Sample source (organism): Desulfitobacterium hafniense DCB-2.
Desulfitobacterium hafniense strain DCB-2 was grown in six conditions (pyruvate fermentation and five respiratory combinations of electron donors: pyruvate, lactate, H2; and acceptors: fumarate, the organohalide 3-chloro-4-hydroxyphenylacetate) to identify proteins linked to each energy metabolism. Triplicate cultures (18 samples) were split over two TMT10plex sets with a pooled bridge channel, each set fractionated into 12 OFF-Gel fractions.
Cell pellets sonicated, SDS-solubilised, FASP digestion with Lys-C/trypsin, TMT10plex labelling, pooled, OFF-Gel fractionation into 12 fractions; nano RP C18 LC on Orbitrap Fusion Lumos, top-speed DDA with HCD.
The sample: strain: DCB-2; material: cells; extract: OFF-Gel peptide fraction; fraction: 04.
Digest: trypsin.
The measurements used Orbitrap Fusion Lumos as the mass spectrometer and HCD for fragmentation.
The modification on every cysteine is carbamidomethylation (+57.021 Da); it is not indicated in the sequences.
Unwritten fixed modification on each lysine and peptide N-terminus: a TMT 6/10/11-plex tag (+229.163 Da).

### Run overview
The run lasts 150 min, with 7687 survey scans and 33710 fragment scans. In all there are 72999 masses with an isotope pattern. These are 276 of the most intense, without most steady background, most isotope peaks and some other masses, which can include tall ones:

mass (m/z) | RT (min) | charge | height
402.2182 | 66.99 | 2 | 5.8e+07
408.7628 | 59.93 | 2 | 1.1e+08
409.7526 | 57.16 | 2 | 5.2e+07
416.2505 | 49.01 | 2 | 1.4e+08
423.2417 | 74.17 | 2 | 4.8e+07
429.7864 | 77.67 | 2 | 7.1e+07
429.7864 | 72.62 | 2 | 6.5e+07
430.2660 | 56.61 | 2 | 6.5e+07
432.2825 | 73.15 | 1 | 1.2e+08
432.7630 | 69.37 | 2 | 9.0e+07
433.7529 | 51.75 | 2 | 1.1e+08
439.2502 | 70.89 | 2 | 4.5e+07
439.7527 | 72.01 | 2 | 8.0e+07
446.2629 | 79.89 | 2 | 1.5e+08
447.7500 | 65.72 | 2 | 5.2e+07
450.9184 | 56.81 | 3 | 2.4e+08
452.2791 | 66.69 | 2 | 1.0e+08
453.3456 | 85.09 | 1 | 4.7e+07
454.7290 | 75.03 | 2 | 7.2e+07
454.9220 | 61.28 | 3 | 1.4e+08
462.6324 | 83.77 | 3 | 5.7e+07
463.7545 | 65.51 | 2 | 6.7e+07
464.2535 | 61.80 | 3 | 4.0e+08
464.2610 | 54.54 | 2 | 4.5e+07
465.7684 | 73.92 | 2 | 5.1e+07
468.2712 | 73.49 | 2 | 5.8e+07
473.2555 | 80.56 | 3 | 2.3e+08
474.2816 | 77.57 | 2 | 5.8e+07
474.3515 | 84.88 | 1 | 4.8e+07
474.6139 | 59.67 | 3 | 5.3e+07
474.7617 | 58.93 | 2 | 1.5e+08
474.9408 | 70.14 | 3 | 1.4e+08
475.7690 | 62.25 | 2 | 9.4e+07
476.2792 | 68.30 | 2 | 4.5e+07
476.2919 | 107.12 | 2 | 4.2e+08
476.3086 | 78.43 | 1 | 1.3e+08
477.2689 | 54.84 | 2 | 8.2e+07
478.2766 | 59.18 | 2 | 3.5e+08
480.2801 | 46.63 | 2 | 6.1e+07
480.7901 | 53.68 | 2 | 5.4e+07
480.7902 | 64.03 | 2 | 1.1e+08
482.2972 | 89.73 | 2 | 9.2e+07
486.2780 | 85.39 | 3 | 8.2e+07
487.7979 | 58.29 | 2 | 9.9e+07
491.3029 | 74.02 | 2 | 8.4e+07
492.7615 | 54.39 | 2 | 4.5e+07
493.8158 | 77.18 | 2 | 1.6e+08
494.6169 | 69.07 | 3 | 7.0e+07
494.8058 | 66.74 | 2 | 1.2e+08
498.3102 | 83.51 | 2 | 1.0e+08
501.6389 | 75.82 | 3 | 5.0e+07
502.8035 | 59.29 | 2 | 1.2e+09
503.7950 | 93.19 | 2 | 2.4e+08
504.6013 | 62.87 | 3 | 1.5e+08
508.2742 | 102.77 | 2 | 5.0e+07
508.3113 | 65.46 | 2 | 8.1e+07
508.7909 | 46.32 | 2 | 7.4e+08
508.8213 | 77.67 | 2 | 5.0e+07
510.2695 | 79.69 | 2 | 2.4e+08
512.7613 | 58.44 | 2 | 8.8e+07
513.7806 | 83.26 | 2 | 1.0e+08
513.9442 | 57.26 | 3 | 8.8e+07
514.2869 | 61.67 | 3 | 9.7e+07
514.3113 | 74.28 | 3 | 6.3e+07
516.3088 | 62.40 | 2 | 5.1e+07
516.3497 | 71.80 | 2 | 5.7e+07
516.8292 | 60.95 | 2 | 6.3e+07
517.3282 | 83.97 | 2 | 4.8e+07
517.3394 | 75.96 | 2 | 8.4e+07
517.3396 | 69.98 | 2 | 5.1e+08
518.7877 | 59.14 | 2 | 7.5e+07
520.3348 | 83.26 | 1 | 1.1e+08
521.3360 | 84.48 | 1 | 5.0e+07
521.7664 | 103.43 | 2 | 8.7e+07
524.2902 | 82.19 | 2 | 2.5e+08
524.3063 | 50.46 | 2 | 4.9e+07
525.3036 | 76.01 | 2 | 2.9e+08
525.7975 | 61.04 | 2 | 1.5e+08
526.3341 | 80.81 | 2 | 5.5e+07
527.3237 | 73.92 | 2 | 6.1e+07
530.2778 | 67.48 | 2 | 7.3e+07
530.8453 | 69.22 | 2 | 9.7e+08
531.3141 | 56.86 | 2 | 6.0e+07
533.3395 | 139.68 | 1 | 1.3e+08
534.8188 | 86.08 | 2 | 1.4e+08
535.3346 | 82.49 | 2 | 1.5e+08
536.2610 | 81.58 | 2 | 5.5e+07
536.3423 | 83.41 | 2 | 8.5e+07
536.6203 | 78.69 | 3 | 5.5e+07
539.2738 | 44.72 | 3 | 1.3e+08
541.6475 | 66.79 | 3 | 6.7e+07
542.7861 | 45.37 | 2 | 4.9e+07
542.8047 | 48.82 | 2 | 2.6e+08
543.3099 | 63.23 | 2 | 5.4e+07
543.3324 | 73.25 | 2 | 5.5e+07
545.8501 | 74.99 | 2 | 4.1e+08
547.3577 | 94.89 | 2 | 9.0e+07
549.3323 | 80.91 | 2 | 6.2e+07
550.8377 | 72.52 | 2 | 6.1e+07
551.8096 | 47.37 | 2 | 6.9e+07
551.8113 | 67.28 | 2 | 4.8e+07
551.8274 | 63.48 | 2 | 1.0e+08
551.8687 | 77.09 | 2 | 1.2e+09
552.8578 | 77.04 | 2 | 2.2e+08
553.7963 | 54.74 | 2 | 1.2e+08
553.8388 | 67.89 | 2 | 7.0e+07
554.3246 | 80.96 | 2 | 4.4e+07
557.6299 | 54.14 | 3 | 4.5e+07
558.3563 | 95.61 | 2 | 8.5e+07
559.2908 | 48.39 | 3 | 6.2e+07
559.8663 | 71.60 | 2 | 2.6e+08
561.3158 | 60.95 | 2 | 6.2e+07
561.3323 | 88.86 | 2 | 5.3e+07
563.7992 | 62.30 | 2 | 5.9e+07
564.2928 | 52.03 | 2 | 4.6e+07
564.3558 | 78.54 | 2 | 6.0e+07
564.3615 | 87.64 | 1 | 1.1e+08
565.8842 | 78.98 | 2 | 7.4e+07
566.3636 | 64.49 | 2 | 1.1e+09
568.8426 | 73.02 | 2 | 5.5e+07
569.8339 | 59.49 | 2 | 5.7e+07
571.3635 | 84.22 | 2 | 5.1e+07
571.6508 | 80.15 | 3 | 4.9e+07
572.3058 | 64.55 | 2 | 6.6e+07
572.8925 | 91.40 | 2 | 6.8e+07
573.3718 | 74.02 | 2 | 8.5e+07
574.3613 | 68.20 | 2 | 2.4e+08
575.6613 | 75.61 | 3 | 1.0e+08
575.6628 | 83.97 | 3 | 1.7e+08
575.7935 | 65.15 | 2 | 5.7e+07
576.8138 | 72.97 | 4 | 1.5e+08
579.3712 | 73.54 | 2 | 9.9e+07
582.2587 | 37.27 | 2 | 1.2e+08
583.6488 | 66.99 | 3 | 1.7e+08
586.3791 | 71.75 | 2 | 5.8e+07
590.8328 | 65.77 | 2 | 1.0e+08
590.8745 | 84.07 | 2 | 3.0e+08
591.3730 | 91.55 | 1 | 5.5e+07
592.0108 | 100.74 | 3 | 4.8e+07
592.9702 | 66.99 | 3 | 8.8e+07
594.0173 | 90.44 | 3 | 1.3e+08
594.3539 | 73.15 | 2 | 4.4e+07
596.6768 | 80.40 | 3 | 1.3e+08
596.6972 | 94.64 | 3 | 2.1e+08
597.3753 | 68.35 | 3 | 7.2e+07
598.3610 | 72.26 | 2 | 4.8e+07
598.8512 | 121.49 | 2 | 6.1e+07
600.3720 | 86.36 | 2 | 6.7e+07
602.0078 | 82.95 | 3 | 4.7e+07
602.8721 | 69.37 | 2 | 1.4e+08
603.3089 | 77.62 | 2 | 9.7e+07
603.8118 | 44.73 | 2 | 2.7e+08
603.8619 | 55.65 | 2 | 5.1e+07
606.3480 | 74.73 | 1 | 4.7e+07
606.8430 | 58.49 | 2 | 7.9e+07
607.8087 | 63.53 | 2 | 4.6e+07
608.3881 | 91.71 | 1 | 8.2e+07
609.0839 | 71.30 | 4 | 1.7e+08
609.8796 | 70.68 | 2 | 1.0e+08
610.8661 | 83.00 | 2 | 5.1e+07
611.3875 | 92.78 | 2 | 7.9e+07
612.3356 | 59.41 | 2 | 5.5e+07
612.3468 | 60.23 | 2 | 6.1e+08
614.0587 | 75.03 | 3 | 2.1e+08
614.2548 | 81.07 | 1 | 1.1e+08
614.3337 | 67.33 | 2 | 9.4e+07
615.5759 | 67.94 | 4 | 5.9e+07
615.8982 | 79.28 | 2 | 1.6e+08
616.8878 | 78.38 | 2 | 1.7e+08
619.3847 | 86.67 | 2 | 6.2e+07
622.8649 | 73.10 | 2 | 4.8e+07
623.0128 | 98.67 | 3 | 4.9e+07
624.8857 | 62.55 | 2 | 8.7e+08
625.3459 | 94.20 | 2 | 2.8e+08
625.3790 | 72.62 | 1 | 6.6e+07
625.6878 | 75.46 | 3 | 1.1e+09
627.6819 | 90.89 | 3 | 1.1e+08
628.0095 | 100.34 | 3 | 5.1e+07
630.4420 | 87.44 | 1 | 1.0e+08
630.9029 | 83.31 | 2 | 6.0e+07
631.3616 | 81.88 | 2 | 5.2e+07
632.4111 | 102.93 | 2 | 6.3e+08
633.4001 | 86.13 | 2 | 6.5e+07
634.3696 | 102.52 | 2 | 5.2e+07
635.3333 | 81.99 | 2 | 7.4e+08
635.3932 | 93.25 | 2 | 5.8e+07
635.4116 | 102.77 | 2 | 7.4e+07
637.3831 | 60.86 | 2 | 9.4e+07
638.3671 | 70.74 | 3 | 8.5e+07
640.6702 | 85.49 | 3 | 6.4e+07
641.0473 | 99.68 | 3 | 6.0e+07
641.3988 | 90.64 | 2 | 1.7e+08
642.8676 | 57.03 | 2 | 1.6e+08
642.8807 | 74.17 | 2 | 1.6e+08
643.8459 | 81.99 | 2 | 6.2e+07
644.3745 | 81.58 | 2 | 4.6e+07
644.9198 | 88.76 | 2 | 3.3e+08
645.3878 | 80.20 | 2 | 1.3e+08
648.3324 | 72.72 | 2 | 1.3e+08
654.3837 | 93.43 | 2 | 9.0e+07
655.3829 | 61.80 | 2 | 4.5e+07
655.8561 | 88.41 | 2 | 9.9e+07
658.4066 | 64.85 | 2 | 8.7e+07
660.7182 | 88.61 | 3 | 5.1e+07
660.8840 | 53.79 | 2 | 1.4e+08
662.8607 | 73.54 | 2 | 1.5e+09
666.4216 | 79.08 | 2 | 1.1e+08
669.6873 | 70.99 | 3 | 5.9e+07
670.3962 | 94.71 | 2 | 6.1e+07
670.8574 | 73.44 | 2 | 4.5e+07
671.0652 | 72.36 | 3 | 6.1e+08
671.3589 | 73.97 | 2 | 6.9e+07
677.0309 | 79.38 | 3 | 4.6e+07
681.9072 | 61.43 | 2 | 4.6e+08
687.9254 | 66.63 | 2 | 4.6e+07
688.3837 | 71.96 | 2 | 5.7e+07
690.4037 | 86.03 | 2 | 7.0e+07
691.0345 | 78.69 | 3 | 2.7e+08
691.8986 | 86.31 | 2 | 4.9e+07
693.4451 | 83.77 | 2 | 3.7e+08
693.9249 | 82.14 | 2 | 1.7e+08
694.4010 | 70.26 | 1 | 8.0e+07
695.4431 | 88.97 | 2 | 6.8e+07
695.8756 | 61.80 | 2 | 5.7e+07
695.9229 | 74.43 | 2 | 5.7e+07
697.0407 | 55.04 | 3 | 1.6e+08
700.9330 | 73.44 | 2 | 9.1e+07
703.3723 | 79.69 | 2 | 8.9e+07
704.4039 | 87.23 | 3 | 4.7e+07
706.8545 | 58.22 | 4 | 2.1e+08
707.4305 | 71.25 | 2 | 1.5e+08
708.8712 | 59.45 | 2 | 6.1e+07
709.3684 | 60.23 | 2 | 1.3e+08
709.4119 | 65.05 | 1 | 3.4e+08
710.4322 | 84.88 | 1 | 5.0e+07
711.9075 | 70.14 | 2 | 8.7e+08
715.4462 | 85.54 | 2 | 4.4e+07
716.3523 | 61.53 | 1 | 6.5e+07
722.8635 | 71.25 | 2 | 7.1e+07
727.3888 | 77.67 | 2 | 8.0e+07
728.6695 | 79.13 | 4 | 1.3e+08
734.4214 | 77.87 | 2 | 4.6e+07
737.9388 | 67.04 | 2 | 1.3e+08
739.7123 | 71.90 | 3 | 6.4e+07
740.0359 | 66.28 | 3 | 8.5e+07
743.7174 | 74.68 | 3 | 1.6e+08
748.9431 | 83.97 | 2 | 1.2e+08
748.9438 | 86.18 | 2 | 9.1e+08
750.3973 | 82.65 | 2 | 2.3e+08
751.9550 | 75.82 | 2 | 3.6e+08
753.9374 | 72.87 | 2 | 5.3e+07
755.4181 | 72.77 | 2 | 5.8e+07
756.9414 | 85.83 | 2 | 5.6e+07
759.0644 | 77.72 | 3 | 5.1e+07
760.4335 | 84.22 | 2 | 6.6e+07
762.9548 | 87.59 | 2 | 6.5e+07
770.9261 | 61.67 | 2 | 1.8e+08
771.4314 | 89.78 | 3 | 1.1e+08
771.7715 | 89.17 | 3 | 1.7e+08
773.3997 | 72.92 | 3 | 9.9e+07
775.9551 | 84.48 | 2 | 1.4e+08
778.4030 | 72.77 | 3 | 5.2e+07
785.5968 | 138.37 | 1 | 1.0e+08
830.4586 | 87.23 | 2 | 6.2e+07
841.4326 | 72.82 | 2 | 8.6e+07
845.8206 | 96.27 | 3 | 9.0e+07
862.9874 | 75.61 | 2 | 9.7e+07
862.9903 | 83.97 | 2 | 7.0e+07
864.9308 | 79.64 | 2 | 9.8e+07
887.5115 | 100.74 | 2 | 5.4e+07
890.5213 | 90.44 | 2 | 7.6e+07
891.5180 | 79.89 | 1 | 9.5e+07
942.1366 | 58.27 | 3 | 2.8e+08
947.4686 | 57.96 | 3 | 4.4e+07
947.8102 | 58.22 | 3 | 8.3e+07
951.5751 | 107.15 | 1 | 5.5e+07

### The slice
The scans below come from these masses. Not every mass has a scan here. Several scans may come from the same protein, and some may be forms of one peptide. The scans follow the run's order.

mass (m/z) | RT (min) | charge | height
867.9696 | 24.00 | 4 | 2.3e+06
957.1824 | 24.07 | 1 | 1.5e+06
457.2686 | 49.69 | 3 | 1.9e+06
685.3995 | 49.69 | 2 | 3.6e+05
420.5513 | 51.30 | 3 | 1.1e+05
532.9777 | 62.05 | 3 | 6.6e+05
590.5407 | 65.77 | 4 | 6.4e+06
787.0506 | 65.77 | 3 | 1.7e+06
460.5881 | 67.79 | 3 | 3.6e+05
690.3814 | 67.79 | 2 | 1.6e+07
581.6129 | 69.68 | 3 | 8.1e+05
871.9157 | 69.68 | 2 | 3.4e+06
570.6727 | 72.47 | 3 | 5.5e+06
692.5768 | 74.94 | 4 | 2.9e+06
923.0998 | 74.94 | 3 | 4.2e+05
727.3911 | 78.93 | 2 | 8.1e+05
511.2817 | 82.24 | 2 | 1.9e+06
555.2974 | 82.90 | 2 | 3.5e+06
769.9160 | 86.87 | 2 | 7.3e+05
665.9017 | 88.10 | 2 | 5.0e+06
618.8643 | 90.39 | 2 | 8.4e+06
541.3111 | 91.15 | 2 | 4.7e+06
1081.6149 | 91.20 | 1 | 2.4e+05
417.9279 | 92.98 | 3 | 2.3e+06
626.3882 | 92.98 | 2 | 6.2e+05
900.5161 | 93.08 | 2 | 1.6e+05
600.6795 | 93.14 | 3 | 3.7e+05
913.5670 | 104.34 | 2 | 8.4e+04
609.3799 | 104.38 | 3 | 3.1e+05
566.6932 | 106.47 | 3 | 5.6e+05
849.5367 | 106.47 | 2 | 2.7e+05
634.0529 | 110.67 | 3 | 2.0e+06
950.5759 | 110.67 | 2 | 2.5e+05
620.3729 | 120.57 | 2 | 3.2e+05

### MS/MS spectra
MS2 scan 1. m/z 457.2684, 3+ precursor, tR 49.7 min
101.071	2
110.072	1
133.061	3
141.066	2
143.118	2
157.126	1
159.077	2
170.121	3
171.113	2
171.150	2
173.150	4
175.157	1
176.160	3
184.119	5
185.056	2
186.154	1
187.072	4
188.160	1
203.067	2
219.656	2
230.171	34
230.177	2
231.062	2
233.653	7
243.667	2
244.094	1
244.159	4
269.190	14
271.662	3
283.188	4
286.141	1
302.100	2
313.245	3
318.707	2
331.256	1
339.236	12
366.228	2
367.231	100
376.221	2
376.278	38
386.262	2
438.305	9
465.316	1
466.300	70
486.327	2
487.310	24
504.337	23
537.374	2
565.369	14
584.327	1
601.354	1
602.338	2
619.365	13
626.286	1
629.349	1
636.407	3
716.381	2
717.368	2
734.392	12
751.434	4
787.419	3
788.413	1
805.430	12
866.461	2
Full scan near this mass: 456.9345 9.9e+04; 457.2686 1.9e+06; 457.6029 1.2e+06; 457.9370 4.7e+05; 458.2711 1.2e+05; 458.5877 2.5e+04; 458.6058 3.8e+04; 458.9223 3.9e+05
Fragment matches: 376.278 y1; 504.337 y2; 619.365 y3; 734.392 y4; 805.430 y5; 367.231 b1; 184.119 b1++; 466.300 b2; 233.653 b2++; 565.369 b3; 283.188 b3++; 636.407 b4; 318.707 b4++; 751.434 b5; 376.221 b5++; 866.461 b6; 486.327 y2-H2O; 487.310 y2-NH3; 244.159 y2-NH3++; 601.354 y3-H2O; 602.338 y3-NH3; 716.381 y4-H2O; 717.368 y4-NH3; 787.419 y5-H2O; 339.236 a1; 438.305 a2; 537.374 a3; 143.118 internal-VA-CO; 159.077 internal-AD-CO; 171.113 internal-VA; 187.072 internal-AD; 203.067 internal-DD-CO; 231.062 internal-DD; 244.094 internal-DQ; 286.141 internal-VAD; 302.100 internal-ADD; 101.071 imm(Q); 110.072 imm(H); 230.171 cleaved tag
Assignment: HVVADDQK
Confidence: 0.99

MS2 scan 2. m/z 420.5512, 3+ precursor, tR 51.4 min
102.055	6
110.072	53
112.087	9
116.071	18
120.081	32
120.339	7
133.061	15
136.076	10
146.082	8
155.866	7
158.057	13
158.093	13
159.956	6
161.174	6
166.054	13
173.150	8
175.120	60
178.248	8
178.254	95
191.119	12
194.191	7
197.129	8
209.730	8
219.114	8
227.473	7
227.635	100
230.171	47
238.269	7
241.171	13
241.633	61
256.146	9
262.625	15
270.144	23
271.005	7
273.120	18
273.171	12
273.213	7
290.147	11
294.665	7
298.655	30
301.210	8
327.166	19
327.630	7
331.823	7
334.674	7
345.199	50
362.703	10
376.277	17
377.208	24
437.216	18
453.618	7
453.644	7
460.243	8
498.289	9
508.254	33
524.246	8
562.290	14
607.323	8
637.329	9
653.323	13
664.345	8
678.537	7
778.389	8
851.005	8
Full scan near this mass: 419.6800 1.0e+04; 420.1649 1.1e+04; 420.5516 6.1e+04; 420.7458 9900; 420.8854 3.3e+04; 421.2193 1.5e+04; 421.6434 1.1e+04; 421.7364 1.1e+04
Fragment matches: 175.120 y1; 290.147 y2; 437.216 y3; 219.114 y3++; 508.254 y4; 607.323 y5; 664.345 y6; 778.389 y8; 345.199 b1; 241.633 b2++; 270.144 b3++; 298.655 b4++; 653.323 b5; 327.166 b5++; 158.093 y1-NH3; 273.120 y2-NH3; 110.072 imm(H); 112.087 imm(R-NH3); 120.081 imm(F); 230.171 cleaved tag
Assignment: N[Deamidated]HGGGVAFDR
Confidence: 0.99

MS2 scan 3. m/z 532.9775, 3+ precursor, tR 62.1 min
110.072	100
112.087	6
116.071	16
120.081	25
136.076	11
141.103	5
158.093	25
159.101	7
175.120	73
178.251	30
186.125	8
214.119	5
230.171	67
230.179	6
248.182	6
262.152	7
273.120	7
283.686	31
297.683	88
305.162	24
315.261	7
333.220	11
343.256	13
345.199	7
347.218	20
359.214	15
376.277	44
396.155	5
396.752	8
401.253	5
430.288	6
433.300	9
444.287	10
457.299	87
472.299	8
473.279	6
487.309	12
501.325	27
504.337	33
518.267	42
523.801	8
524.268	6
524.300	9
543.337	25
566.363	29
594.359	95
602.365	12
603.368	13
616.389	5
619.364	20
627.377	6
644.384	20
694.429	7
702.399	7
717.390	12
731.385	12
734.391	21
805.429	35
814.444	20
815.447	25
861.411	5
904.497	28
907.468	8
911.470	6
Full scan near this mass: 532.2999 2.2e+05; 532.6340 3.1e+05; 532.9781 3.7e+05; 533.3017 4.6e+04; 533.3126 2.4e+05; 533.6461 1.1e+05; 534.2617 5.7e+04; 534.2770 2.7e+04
Relative to scan 1, the neutral mass is about 227.13 Da heavier. Recurring here: scan 1's y1, y2, y3, y4 and y5. Shifted by that mass, divided by the ion's charge: that scan's b1 to 594.359 (b3 here), b1++ to 297.683 (b3++ here), b2++ to 347.218 (b4++ here), b3++ to 396.752 (b5++ here).
Fragment matches: 376.277 y1; 504.337 y2; 619.364 y3; 734.391 y4; 805.429 y5; 904.497 y6; 343.256 b1; 457.299 b2; 594.359 b3; 297.683 b3++; 347.218 b4++; 396.752 b5++; 487.309 y2-NH3; 315.261 a1; 566.363 a3; 110.072 imm(H); 230.171 cleaved tag
Assignment: INHVVADDQK
Confidence: 0.99

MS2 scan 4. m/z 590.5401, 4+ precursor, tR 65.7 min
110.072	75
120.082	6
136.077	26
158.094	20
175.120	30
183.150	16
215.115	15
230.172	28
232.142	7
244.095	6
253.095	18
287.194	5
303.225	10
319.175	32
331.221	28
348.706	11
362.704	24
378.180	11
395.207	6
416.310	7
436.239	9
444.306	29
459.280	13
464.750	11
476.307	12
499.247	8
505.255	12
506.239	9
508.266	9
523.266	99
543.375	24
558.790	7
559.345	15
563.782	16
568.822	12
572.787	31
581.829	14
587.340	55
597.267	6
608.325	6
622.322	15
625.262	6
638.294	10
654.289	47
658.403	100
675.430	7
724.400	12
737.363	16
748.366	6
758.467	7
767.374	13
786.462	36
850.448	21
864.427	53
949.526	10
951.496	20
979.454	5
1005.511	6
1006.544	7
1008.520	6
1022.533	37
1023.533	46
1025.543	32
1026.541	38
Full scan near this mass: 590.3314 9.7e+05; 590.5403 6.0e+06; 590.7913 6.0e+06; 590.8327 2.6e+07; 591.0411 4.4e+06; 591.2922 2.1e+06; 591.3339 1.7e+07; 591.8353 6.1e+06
Fragment matches: 175.120 y1; 232.142 y2; 319.175 y3; 597.267 y5; 654.289 y6; 767.374 y7; 864.427 y8; 979.454 y9; 331.221 b1; 459.280 b3; 587.340 b4; 724.400 b5; 362.704 b5++; 436.239 b6++; 464.750 b7++; 508.266 b8++; 572.787 b9++; 622.322 b10++; 748.366 b12++; 499.247 b12+++; 158.094 y1-NH3; 215.115 y2-NH3; 563.782 b9-H2O++; 303.225 a1; 559.345 a4; 253.095 internal-HD; 110.072 imm(H); 120.082 imm(F); 136.077 imm(Y); 230.172 cleaved tag
Assignment: TAGQHFGSEVHDPIGYDSGR
Confidence: 0.99

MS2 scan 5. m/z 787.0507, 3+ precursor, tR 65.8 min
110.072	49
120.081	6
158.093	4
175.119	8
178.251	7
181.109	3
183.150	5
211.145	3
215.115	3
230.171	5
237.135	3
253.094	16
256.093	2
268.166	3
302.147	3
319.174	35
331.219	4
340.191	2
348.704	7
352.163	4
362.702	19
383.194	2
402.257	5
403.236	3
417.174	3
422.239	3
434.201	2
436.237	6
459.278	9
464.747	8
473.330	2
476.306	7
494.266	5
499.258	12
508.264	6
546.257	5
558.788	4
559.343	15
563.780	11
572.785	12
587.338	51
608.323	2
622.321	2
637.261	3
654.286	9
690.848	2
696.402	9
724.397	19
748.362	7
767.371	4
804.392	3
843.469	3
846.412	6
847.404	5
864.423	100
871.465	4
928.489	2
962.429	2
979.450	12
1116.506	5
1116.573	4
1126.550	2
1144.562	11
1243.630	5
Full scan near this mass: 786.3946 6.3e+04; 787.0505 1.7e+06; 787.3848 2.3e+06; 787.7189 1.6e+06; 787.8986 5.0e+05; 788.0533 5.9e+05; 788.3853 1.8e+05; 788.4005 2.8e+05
Same neutral mass as scan 4, in a different charge state and at about the same time. Recurring here: scan 4's b10++, b12++, y1, y3, y6, y7, y8 and y9.
Fragment matches: 175.119 y1; 319.174 y3; 434.201 y4; 654.286 y6; 767.371 y7; 864.423 y8; 979.450 y9; 1116.506 y10; 331.219 b1; 402.257 b2; 459.278 b3; 587.338 b4; 724.397 b5; 362.702 b5++; 871.465 b6; 436.237 b6++; 928.489 b7; 464.747 b7++; 508.264 b8++; 1144.562 b9; 572.785 b9++; 1243.630 b10; 622.321 b10++; 690.848 b11++; 748.362 b12++; 158.093 y1-NH3; 215.115 y2-NH3; 302.147 y3-NH3; 417.174 y4-NH3; 637.261 y6-NH3; 846.412 y8-H2O; 847.404 y8-NH3; 962.429 y9-NH3; 499.258 b8-H2O++; 1126.550 b9-H2O; 563.780 b9-H2O++; 559.343 a4; 696.402 a5; 843.469 a6; 1116.573 a9; 183.150 internal-PI-CO; 211.145 internal-PI; 237.135 internal-VH; 253.094 internal-HD; 268.166 internal-PIG; 352.163 internal-VHD; 383.194 internal-DPIG; 546.257 internal-PIGYD; 110.072 imm(H); 120.081 imm(F); 230.171 cleaved tag
Assignment: TAGQHFGSEVHDPIGYDSGR
Confidence: 0.99

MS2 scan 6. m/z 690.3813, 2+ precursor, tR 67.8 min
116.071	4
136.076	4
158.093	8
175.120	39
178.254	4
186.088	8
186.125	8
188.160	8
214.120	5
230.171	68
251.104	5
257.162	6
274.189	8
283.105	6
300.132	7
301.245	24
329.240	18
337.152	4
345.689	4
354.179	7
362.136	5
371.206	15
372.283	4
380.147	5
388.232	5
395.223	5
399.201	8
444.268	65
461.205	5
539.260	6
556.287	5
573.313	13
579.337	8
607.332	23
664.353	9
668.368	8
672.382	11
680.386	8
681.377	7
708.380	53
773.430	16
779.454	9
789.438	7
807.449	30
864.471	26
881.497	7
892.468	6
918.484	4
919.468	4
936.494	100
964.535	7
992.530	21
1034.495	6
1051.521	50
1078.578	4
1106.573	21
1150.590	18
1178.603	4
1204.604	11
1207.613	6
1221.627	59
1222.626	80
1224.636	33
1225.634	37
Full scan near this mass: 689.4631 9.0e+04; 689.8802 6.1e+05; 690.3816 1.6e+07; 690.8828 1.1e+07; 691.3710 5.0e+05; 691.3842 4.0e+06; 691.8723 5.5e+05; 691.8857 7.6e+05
Fragment matches: 175.120 y1; 274.189 y2; 388.232 y3; 573.313 y5; 672.382 y6; 773.430 y7; 936.494 y8; 1051.521 y9; 329.240 b1; 444.268 b2; 607.332 b3; 708.380 b4; 807.449 b5; 864.471 b6; 992.530 b7; 1106.573 b8; 158.093 y1-NH3; 257.162 y2-NH3; 371.206 y3-NH3; 556.287 y5-NH3; 918.484 y8-H2O; 919.468 y8-NH3; 1034.495 y9-NH3; 789.438 b5-H2O; 301.245 a1; 579.337 a3; 680.386 a4; 779.454 a5; 964.535 a7; 1078.578 a8; 681.377 precursor-H2O++; 186.088 internal-GQ; 186.125 internal-NV-CO; 214.120 internal-NV; 300.132 internal-GQN; 362.136 internal-DYT-H2O; 380.147 internal-DYT; 399.201 internal-VGQN; 136.076 imm(Y); 230.171 cleaved tag
Assignment: VDYTVGQNVR
Confidence: 0.99

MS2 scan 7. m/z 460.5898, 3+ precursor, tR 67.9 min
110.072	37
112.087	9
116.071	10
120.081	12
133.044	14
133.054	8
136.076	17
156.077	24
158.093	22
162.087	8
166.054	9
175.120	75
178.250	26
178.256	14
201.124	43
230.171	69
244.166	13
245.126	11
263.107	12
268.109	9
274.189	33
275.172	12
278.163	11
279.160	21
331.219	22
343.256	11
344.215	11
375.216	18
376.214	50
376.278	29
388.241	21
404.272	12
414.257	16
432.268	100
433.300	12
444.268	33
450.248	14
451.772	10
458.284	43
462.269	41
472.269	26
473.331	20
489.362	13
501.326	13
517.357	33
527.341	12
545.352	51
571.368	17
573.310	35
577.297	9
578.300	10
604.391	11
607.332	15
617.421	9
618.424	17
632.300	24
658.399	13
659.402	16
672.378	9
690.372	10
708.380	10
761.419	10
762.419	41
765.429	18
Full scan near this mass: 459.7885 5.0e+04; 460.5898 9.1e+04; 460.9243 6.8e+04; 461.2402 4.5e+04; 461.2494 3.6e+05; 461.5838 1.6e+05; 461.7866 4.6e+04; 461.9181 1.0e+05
Same neutral mass as scan 6, in a different charge state and at about the same time. Shared peaks include that scan's b2, b3, b4, y1, y2, y5 and y6.
Fragment matches: 175.120 y1; 274.189 y2; 573.310 y5; 672.378 y6; 444.268 b2; 607.332 b3; 708.380 b4; 158.093 y1-NH3; 690.372 b4-H2O; 112.087 imm(R-NH3); 136.076 imm(Y); 230.171 cleaved tag
Assignment: VDYTVGQNVR
Confidence: 0.99

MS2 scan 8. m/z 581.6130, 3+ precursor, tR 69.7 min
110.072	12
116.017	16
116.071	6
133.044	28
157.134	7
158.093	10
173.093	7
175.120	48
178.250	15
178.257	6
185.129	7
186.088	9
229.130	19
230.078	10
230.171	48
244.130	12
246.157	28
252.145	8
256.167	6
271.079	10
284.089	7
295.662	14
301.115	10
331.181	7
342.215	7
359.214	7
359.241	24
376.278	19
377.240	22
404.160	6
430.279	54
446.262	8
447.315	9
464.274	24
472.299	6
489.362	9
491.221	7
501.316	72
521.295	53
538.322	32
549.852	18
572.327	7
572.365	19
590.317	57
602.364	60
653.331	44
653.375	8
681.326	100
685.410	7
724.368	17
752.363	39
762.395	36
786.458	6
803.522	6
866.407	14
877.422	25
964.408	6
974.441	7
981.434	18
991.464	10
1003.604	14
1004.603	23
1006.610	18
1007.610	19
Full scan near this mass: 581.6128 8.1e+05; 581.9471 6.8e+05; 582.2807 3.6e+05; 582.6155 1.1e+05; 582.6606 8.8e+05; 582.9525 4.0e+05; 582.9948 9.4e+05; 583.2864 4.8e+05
Fragment matches: 175.120 y1; 246.157 y2; 359.241 y3; 430.279 y4; 501.316 y5; 602.364 y6; 762.395 y7; 877.422 y8; 991.464 y9; 377.240 b1; 464.274 b2; 521.295 b3; 681.326 b4; 752.363 b5; 866.407 b6; 981.434 b7; 158.093 y1-NH3; 229.130 y2-NH3; 342.215 y3-NH3; 974.441 y9-NH3; 446.262 b2-H2O; 964.408 b7-NH3; 653.331 a4; 724.368 a5; 157.134 internal-AI-CO; 173.093 internal-TA; 185.129 internal-AI; 186.088 internal-AN; 230.078 internal-ND; 244.130 internal-TAA; 256.167 internal-AAI; 301.115 internal-AND; 404.160 internal-CTAA; 133.044 imm(C(cam)); 230.171 cleaved tag
Assignment: FSGCANDCTAAIAR
Confidence: 0.99

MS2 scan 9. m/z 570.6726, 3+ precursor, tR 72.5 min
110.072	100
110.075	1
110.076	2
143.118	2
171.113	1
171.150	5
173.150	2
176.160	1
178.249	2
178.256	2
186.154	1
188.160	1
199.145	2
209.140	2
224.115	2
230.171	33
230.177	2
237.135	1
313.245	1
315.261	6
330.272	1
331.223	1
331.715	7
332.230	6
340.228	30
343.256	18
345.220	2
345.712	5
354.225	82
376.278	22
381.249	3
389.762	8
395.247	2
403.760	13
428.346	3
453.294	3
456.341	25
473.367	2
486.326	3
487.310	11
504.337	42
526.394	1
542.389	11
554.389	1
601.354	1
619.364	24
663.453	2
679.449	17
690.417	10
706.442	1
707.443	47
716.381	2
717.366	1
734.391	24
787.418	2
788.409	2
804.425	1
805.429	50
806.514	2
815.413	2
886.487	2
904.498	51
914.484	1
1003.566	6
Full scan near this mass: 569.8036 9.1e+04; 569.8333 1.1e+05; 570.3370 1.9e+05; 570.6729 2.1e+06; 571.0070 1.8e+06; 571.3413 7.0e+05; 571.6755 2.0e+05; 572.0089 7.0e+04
Compared with scan 3, this peptide measures about 113.09 Da heavier. The peaks in common include scan 3's b1, y1, y2, y3, y4, y5 and y6. Moved by the same mass, divided by the ion's charge: scan 3's b3 to 707.443 (b4 here), b3++ to 354.225 (b4++ here), b4++ to 403.760 (b5++ here), b5++ to 453.294 (b6++ here).
Fragment matches: 376.278 y1; 504.337 y2; 619.364 y3; 734.391 y4; 805.429 y5; 904.498 y6; 1003.566 y7; 343.256 b1; 456.341 b2; 707.443 b4; 354.225 b4++; 806.514 b5; 403.760 b5++; 453.294 b6++; 486.326 y2-H2O; 487.310 y2-NH3; 601.354 y3-H2O; 716.381 y4-H2O; 717.366 y4-NH3; 787.418 y5-H2O; 788.409 y5-NH3; 886.487 y6-H2O; 690.417 b4-NH3; 345.220 b4-H2O++; 345.712 b4-NH3++; 395.247 b5-NH3++; 315.261 a1; 428.346 a2; 542.389 a3; 679.449 a4; 143.118 internal-VA-CO; 171.113 internal-VA; 171.150 internal-VV-CO; 199.145 internal-VV; 209.140 internal-HV-CO; 237.135 internal-HV; 110.072 imm(H); 230.171 cleaved tag
Assignment: LINHVVADDQK
Confidence: 0.99

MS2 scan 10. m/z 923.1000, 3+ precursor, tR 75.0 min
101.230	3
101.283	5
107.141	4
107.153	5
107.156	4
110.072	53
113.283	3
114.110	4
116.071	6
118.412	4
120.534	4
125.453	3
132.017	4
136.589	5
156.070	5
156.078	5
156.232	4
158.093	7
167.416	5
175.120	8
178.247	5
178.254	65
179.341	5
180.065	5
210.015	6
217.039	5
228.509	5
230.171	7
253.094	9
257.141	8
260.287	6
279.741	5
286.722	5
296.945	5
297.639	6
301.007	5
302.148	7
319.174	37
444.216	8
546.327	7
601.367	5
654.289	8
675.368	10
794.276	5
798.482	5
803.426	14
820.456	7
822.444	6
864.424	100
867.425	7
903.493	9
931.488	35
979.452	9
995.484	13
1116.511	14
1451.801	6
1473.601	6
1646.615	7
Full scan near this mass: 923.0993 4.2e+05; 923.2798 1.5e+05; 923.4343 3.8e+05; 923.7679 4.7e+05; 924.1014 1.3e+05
Against scan 4, the neutral mass is about 408.15 Da heavier. Recurring here: that scan's y1, y3, y6, y8 and y9. Moved by the same mass: scan 4's b3 to 867.425 (b7 here), b4 to 995.484 (b8 here).
Fragment matches: 175.120 y1; 319.174 y3; 654.289 y6; 864.424 y8; 979.452 y9; 1116.511 y10; 867.425 b7; 995.484 b8; 158.093 y1-NH3; 302.148 y3-NH3; 675.368 b5-CH4SO; 803.426 b7-CH4SO; 931.488 b8-CH4SO; 253.094 internal-HD; 110.072 imm(H); 230.171 cleaved tag
Assignment: GM[Oxidation]GFTAGQHFGSEVHDPIGYDSGR
Confidence: 0.90

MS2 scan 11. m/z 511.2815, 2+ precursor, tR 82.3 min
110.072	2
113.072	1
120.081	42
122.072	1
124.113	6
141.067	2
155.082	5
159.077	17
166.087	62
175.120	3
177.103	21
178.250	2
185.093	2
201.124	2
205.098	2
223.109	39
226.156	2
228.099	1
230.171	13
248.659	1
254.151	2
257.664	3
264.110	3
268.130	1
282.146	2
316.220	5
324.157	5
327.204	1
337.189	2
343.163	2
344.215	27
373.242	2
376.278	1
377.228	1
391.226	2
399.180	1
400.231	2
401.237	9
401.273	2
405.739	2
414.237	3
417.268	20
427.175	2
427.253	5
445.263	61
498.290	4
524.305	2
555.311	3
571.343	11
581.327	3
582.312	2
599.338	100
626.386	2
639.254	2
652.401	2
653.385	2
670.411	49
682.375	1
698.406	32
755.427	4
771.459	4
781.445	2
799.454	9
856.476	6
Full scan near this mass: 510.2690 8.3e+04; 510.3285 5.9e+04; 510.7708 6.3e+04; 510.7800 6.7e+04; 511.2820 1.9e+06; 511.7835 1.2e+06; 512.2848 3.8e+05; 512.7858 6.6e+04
Fragment matches: 166.087 y1; 223.109 y2; 324.157 y3; 344.215 b1; 445.263 b2; 599.338 b4; 698.406 b5; 799.454 b6; 856.476 b7; 205.098 y2-H2O; 427.253 b2-H2O; 524.305 b3-H2O; 581.327 b4-H2O; 582.312 b4-NH3; 781.445 b6-H2O; 316.220 a1; 417.268 a2; 571.343 a4; 670.411 a5; 771.459 a6; 141.067 internal-TG-H2O; 155.082 internal-PG; 159.077 internal-TG; 201.124 internal-VT; 254.151 internal-PGV; 120.081 imm(F); 230.171 cleaved tag
Assignment: NTPGVTGF
Confidence: 0.99

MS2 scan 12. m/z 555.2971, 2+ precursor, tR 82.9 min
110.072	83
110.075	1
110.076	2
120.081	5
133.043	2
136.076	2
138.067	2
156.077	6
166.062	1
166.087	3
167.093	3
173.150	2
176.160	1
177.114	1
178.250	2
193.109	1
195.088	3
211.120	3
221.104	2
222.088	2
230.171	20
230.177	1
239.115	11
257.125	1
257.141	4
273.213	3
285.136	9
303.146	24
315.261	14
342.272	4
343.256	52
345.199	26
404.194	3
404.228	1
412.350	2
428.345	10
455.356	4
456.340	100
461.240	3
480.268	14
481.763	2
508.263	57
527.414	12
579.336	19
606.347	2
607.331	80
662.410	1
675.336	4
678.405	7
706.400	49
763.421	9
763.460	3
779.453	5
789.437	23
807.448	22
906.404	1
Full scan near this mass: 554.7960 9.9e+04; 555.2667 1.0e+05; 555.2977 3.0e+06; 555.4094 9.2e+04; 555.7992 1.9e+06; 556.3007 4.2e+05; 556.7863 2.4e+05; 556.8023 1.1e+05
Fragment matches: 166.087 y1; 303.146 y2; 404.194 y3; 345.199 b1; 508.263 b2; 607.331 b3; 706.400 b4; 807.448 b5; 285.136 y2-H2O; 789.437 b5-H2O; 480.268 a2; 579.336 a3; 678.405 a4; 779.453 a5; 211.120 internal-TH-CO; 221.104 internal-TH-H2O; 239.115 internal-TH; 110.072 imm(H); 120.081 imm(F); 136.076 imm(Y); 230.171 cleaved tag
Assignment: DYVVTHF
Confidence: 0.99

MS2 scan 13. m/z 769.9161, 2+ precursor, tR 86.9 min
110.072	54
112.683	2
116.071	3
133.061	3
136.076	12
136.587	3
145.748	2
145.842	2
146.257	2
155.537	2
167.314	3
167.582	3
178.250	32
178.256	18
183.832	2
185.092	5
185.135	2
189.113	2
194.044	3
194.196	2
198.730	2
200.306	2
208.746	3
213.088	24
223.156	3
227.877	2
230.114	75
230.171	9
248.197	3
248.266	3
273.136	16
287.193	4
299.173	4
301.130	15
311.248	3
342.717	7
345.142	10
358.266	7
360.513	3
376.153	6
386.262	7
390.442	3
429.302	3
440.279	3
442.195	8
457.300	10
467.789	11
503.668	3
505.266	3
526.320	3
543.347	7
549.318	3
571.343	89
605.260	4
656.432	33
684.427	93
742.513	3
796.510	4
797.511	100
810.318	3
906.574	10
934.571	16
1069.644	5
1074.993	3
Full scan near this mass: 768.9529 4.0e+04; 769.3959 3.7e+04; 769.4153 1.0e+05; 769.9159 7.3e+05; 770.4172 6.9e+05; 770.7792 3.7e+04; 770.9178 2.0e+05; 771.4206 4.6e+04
Fragment matches: 133.061 y1; 230.114 y2; 345.142 y3; 442.195 y4; 605.260 y5; 287.193 b1; 386.262 b2; 457.300 b3; 571.343 b4; 684.427 b5; 797.511 b6; 934.571 b7; 467.789 b7++; 549.318 b8++; 213.088 y2-NH3; 358.266 a2; 429.302 a3; 543.347 a4; 656.432 a5; 906.574 a7; 273.136 internal-HY-CO; 299.173 internal-ANI; 301.130 internal-HY; 376.153 internal-YPD; 110.072 imm(H); 136.076 imm(Y); 230.171 cleaved tag
Assignment: GVANIIHYPDPN
Confidence: 0.99

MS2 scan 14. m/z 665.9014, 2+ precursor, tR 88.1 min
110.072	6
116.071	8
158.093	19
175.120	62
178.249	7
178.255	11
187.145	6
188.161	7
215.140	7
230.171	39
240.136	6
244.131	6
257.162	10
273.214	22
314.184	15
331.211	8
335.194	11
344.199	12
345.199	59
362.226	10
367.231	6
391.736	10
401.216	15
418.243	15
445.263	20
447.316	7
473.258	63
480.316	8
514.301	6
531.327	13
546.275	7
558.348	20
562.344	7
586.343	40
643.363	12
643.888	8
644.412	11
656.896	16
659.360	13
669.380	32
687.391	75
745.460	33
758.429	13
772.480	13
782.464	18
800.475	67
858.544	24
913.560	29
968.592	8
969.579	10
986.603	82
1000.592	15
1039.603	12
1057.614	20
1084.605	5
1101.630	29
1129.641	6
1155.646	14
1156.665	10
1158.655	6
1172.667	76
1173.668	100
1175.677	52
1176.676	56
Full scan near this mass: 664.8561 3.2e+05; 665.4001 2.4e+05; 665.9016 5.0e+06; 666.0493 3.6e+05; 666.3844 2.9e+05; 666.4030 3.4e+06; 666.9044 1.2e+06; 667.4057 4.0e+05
Fragment matches: 175.120 y1; 331.211 y3; 418.243 y4; 531.327 y5; 644.412 y6; 745.460 y7; 858.544 y8; 986.603 y9; 345.199 b1; 473.258 b2; 586.343 b3; 687.391 b4; 800.475 b5; 913.560 b6; 1000.592 b7; 1057.614 b8; 158.093 y1-NH3; 257.162 y2-NH3; 314.184 y3-NH3; 401.216 y4-NH3; 514.301 y5-NH3; 968.592 y9-H2O; 969.579 y9-NH3; 669.380 b4-H2O; 782.464 b5-H2O; 1039.603 b8-H2O; 445.263 a2; 558.348 a3; 772.480 a5; 656.896 precursor-H2O++; 187.145 internal-IT-CO; 215.140 internal-IT; 244.131 internal-SGV; 230.171 cleaved tag
Assignment: DQITILSGVR
Confidence: 0.99

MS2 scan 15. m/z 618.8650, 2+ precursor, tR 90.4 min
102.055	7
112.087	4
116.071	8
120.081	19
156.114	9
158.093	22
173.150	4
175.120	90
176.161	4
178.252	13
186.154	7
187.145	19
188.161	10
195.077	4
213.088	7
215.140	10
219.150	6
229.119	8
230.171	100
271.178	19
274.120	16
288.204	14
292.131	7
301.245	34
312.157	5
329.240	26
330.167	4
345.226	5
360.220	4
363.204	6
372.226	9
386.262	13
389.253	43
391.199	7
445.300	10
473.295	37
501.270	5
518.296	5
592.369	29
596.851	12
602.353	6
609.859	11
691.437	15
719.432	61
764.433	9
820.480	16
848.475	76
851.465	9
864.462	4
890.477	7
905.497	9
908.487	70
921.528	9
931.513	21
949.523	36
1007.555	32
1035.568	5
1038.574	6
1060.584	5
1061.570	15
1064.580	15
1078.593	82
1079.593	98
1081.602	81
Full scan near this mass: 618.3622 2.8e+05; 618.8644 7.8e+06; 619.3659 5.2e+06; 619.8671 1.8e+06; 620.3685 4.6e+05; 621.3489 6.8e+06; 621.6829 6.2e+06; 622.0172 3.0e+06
Fragment matches: 175.120 y1; 288.204 y2; 389.253 y3; 518.296 y4; 764.433 y6; 851.465 y7; 908.487 y8; 329.240 b1; 386.262 b2; 473.295 b3; 719.432 b5; 848.475 b6; 949.523 b7; 158.093 y1-NH3; 271.178 y2-NH3; 372.226 y3-NH3; 501.270 y4-NH3; 890.477 y8-H2O; 602.353 b4-H2O; 931.513 b7-H2O; 301.245 a1; 445.300 a3; 691.437 a5; 820.480 a6; 921.528 a7; 609.859 precursor-H2O++; 187.145 internal-TL-CO; 215.140 internal-TL; 229.119 internal-VE; 274.120 internal-GSF-H2O; 292.131 internal-GSF; 312.157 internal-VET-H2O; 330.167 internal-VET; 391.199 internal-GSFV; 102.055 imm(E); 112.087 imm(R-NH3); 120.081 imm(F); 230.171 cleaved tag
Assignment: VGSFVETLR
Confidence: 0.99

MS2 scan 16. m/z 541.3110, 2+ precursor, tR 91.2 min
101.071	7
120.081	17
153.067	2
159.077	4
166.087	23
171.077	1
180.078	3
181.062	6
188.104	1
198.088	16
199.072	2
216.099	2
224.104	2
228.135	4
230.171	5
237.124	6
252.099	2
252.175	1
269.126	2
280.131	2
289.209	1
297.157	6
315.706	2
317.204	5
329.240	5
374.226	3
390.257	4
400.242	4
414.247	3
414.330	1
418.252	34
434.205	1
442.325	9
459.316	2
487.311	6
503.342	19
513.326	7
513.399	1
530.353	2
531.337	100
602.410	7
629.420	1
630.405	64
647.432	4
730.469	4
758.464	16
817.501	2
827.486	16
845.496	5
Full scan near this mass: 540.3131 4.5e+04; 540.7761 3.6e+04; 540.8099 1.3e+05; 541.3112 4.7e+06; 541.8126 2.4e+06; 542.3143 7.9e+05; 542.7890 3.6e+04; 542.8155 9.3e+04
Fragment matches: 166.087 y1; 237.124 y2; 317.204 b1; 418.252 b2; 531.337 b3; 630.405 b4; 758.464 b5; 845.496 b6; 434.205 y4-H2O; 400.242 b2-H2O; 513.326 b3-H2O; 827.486 b6-H2O; 289.209 a1; 390.257 a2; 503.342 a3; 602.410 a4; 730.469 a5; 817.501 a6; 159.077 internal-SA; 188.104 internal-QS-CO; 198.088 internal-QS-H2O; 216.099 internal-QS; 228.135 internal-VQ; 101.071 imm(Q); 120.081 imm(F); 230.171 cleaved tag
Assignment: STIVQSAF
Confidence: 0.99

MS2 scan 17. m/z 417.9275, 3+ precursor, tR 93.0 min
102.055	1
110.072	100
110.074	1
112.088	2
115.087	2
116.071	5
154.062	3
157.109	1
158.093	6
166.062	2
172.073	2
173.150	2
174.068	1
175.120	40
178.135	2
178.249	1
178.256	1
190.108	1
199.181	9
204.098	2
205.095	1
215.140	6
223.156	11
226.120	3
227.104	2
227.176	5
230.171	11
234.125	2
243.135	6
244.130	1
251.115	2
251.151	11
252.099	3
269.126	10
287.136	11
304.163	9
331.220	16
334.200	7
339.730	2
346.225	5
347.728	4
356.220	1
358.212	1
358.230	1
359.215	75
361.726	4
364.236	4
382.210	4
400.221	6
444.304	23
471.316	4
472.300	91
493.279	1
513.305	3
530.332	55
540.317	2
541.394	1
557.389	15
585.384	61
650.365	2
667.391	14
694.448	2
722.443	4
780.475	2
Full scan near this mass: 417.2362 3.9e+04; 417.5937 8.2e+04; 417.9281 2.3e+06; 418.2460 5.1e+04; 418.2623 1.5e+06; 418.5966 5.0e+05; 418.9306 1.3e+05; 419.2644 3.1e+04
Fragment matches: 175.120 y1; 304.163 y2; 530.332 y4; 667.391 y5; 334.200 y5++; 780.475 y6; 359.215 b1; 472.300 b2; 585.384 b3; 722.443 b4; 361.726 b4++; 157.109 y1-H2O; 158.093 y1-NH3; 287.136 y2-NH3; 400.221 y3-NH3; 513.305 y4-NH3; 650.365 y5-NH3; 331.220 a1; 444.304 a2; 557.389 a3; 694.448 a4; 199.181 internal-LL-CO; 215.140 internal-LE-CO; 223.156 internal-LH-CO; 227.176 internal-LL; 243.135 internal-LE; 251.151 internal-LH; 356.220 internal-LLE; 364.236 internal-LLH; 493.279 internal-HLLE; 102.055 imm(E); 110.072 imm(H); 112.088 imm(R-NH3); 230.171 cleaved tag
Assignment: ELLHLLER
Confidence: 0.99

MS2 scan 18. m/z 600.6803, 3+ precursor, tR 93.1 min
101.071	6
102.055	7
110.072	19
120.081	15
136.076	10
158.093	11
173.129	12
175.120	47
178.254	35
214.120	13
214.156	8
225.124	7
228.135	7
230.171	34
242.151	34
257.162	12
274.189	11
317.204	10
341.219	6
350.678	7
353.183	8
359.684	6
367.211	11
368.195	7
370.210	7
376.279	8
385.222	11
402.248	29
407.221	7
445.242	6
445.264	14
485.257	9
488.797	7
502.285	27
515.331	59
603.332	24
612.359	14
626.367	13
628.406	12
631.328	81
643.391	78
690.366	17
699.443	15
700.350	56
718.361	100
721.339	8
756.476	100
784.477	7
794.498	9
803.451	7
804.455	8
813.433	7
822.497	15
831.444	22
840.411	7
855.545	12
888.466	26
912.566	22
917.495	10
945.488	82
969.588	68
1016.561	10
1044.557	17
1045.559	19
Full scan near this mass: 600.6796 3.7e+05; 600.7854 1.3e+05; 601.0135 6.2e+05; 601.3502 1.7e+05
Fragment matches: 175.120 y1; 274.189 y2; 402.248 y3; 515.331 y4; 643.391 y5; 756.476 y6; 855.545 y7; 912.566 y8; 969.588 y9; 317.204 b1; 445.264 b2; 502.285 b3; 631.328 b4; 718.361 b5; 831.444 b6; 888.466 b7; 945.488 b8; 1044.557 b9; 158.093 y1-NH3; 257.162 y2-NH3; 385.222 y3-NH3; 626.367 y5-NH3; 485.257 b3-NH3; 700.350 b5-H2O; 813.433 b6-H2O; 603.332 a4; 690.366 a5; 803.451 a6; 917.495 a8; 1016.561 a9; 214.120 internal-GGV; 214.156 internal-LQ-CO; 228.135 internal-QV; 242.151 internal-LQ; 341.219 internal-VLQ; 370.210 internal-QIQ; 101.071 imm(Q); 102.055 imm(E); 230.171 cleaved tag; 1045.559 b9 isotope
Assignment: SQGESLGGVLQIQVR
Confidence: 0.99

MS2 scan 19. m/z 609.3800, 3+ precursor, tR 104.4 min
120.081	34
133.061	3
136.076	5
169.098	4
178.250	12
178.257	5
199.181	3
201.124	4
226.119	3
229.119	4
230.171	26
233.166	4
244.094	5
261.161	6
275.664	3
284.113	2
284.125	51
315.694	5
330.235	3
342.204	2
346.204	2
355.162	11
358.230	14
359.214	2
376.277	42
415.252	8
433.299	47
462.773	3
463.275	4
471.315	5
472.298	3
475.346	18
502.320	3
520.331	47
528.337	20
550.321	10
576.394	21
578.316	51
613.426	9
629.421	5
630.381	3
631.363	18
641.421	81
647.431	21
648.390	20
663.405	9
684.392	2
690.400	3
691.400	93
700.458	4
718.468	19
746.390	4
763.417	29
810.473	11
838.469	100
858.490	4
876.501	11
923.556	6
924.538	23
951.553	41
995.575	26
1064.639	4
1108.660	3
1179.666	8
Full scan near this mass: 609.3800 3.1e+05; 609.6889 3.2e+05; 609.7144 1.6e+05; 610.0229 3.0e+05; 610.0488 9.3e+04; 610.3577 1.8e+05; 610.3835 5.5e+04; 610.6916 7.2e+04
Fragment matches: 376.277 y1; 475.346 y2; 576.394 y3; 647.431 y4; 718.468 y5; 358.230 b1; 471.315 b2; 528.337 b3; 641.421 b4; 924.538 b7; 995.575 b8; 1108.660 b9; 629.421 y4-H2O; 700.458 y5-H2O; 330.235 a1; 613.426 a4; 284.125 internal-PAD; 355.162 internal-PADA; 230.171 cleaved tag
Assignment: QLGLPADALAATVK
Confidence: 0.99

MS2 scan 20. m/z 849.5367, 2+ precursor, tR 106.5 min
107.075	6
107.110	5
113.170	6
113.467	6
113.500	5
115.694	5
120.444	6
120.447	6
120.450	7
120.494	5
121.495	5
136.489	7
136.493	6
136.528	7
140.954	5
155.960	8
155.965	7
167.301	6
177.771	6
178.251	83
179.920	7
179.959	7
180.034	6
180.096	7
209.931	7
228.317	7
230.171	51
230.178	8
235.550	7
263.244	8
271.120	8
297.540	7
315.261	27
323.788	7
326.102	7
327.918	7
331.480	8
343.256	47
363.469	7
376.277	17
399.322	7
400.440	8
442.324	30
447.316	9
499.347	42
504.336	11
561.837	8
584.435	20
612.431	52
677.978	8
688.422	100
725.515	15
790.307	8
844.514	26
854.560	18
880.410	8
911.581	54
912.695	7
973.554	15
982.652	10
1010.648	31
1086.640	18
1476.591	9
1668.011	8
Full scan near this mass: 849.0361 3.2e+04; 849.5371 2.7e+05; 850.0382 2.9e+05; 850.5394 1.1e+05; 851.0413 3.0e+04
Fragment matches: 376.277 y1; 447.316 y2; 504.336 y3; 688.422 y5; 844.514 y7; 973.554 y8; 1086.640 y9; 343.256 b1; 442.324 b2; 499.347 b3; 612.431 b4; 725.515 b5; 854.560 b6; 911.581 b7; 1010.648 b8; 315.261 a1; 584.435 a4; 982.652 a8; 230.171 cleaved tag
Assignment: LVGILEGVPSGAK
Confidence: 0.99

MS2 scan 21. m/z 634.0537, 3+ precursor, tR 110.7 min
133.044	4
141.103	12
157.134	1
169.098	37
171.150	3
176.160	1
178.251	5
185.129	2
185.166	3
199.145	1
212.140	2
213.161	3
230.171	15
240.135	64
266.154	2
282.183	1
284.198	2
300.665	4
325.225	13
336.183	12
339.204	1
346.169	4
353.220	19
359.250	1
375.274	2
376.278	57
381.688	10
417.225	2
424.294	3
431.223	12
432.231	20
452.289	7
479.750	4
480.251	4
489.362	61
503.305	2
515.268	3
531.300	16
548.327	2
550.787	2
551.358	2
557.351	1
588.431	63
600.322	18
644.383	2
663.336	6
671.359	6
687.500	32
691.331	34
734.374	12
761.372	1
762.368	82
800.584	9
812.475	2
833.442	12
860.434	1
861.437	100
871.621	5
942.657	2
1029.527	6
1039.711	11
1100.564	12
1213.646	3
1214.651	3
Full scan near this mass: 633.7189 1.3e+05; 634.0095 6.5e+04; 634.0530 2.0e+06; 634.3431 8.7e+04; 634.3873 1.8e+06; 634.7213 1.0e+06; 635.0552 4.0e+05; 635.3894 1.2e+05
Fragment matches: 376.278 y1; 489.362 y2; 588.431 y3; 687.500 y4; 800.584 y5; 871.621 y6; 942.657 y7; 1039.711 y8; 432.231 b2; 531.300 b3; 691.331 b4; 762.368 b5; 861.437 b6; 1029.527 b8; 1100.564 b9; 1213.646 b10; 359.250 y1-NH3; 503.305 a3; 663.336 a4; 734.374 a5; 833.442 a6; 141.103 internal-PA-CO; 157.134 internal-AL-CO; 169.098 internal-PA; 171.150 internal-VV-CO; 185.129 internal-AL; 185.166 internal-LV-CO; 199.145 internal-VV; 213.161 internal-LV; 240.135 internal-PAA; 284.198 internal-ALV; 339.204 internal-AVPA; 353.220 internal-PAAL; 452.289 internal-PAALV; 551.358 internal-PAALVV; 133.044 imm(C(cam)); 230.171 cleaved tag; 1214.651 b10 isotope
Assignment: SDVCAVPAALVVLK
Confidence: 0.99

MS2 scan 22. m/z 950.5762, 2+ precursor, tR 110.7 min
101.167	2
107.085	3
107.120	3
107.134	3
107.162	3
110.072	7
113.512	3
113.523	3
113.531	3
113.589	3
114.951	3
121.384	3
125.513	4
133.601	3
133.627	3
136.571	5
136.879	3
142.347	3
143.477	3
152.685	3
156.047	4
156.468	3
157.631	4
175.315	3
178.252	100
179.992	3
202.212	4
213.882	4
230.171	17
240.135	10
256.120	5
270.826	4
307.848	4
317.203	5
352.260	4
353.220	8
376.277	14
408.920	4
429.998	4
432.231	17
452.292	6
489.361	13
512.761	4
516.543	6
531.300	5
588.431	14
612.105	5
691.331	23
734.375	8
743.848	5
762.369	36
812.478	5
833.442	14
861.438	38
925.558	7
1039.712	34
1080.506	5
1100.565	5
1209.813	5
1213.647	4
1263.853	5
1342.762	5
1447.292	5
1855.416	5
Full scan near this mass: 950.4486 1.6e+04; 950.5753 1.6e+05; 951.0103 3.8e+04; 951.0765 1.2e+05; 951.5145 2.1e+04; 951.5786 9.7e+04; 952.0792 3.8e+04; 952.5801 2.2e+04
The same neutral mass as scan 21, in a different charge state and at about the same time. Shared peaks include scan 21's b5, b6, b9, b10, y1, y2, y3 and y8.
Fragment matches: 376.277 y1; 489.361 y2; 588.431 y3; 1039.712 y8; 1209.813 y10; 317.203 b1; 432.231 b2; 531.300 b3; 691.331 b4; 762.369 b5; 861.438 b6; 1100.565 b9; 1213.647 b10; 734.375 a5; 833.442 a6; 240.135 internal-PAA; 353.220 internal-PAAL; 452.292 internal-PAALV; 230.171 cleaved tag
Assignment: SDVCAVPAALVVLK
Confidence: 0.99

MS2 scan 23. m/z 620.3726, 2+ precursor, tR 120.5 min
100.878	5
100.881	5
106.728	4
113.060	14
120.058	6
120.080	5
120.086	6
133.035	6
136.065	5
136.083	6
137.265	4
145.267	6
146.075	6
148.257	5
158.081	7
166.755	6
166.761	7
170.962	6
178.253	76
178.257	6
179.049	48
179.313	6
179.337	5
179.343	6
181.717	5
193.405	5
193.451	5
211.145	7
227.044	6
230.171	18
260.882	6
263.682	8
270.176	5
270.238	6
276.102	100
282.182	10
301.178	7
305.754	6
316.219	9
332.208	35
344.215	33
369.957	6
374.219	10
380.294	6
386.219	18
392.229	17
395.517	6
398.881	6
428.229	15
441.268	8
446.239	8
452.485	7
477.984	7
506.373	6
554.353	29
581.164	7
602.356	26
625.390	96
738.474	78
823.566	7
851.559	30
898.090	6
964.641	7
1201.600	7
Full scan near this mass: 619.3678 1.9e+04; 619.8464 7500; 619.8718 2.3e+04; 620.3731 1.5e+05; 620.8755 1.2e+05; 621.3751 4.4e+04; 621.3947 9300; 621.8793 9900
Fragment matches: 179.049 y1; 276.102 y2; 344.215 b1; 441.268 b2; 554.353 b3; 625.390 b4; 738.474 b5; 851.559 b6; 964.641 b7; 316.219 a1; 823.566 a6; 211.145 internal-PI; 282.182 internal-PIA; 230.171 cleaved tag
Assignment: NPIAIIIPC
Confidence: 0.99

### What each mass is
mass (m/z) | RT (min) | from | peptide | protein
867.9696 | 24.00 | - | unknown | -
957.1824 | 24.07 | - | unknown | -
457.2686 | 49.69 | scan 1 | HVVADDQK | Hemerythrin-like metal-binding protein (B8FST2)
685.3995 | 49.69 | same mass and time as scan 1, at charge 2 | HVVADDQK | Hemerythrin-like metal-binding protein (B8FST2)
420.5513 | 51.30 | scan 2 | N[Deamidated]HGGGVAFDR | Fumarate reductase/succinate dehydrogenase flavoprotein domain protein (B8FZT9)
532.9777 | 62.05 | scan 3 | INHVVADDQK | Hemerythrin-like metal-binding protein (B8FST2)
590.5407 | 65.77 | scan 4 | TAGQHFGSEVHDPIGYDSGR | aroC
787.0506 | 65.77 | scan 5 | TAGQHFGSEVHDPIGYDSGR | aroC
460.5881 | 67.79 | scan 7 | VDYTVGQNVR | nusG
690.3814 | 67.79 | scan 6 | VDYTVGQNVR | nusG
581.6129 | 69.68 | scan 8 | FSGCANDCTAAIAR | Sulfite reductase, dissimilatory-type alpha subunit (B8G0Q1)
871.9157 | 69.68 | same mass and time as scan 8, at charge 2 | FSGCANDCTAAIAR | Sulfite reductase, dissimilatory-type alpha subunit (B8G0Q1)
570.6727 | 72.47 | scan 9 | LINHVVADDQK | Hemerythrin-like metal-binding protein (B8FST2)
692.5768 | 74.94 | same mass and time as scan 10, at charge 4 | GM[Oxidation]GFTAGQHFGSEVHDPIGYDSGR | aroC
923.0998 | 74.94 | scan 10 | GM[Oxidation]GFTAGQHFGSEVHDPIGYDSGR | aroC
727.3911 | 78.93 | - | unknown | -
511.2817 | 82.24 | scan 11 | NTPGVTGF | nusG
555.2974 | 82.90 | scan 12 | DYVVTHF | Hemerythrin-like metal-binding protein (B8FST2)
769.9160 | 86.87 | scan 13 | GVANIIHYPDPN | Aminotransferase (B8G247)
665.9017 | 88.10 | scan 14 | DQITILSGVR | aroC
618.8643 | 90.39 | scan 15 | VGSFVETLR | Hemerythrin-like metal-binding protein (B8FST2)
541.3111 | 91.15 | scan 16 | STIVQSAF | Sulfite reductase, dissimilatory-type alpha subunit (B8G0Q1)
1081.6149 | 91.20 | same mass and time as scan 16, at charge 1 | STIVQSAF | Sulfite reductase, dissimilatory-type alpha subunit (B8G0Q1)
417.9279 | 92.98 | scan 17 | ELLHLLER | Sulfite reductase, dissimilatory-type alpha subunit (B8G0Q1)
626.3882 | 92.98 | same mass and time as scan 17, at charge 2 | ELLHLLER | Sulfite reductase, dissimilatory-type alpha subunit (B8G0Q1)
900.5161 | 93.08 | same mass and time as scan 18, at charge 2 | SQGESLGGVLQIQVR | aroC
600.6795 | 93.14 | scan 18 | SQGESLGGVLQIQVR | aroC
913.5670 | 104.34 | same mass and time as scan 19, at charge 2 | QLGLPADALAATVK | Fumarate reductase/succinate dehydrogenase flavoprotein domain protein (B8FZT9)
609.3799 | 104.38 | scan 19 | QLGLPADALAATVK | Fumarate reductase/succinate dehydrogenase flavoprotein domain protein (B8FZT9)
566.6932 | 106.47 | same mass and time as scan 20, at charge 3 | LVGILEGVPSGAK | aroC
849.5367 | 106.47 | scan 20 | LVGILEGVPSGAK | aroC
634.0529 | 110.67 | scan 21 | SDVCAVPAALVVLK | aroC
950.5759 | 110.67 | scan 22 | SDVCAVPAALVVLK | aroC
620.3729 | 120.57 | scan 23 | NPIAIIIPC | Methylated-DNA--protein-cysteine methyltransferase (B8G271)

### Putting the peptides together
- Scans 1, 3, 9, 12 and 15: 5 peptides of Hemerythrin-like metal-binding protein (Dhaf_2262, B8FST2). These scans cover residues 25-33, 54-60 and 117-127 of its 139 residues.
- Scans 2 and 19: 2 peptides of Fumarate reductase/succinate dehydrogenase flavoprotein domain protein (Dhaf_1103, B8FZT9). These scans cover residues 333-342 and 475-488 of its 598 residues.
- Scans 4, 5, 10, 14, 18, 20, 21 and 22: 6 peptides of Chorismate synthase (aroC, B8FQ92). These scans cover residues 14-26, 54-63, 203-217, 253-276 and 332-345 of its 382 residues.
- Scans 6, 7 and 11: 2 peptides of Transcription termination/antitermination protein NusG (nusG, B8G1U9). These scans cover residues 81-88 and 119-128 of its 175 residues.
- Scans 8, 16 and 17: 3 peptides of Sulfite reductase, dissimilatory-type alpha subunit (Dhaf_0252, B8G0Q1). These scans cover residues 36-43, 204-217 and 306-313 of its 397 residues.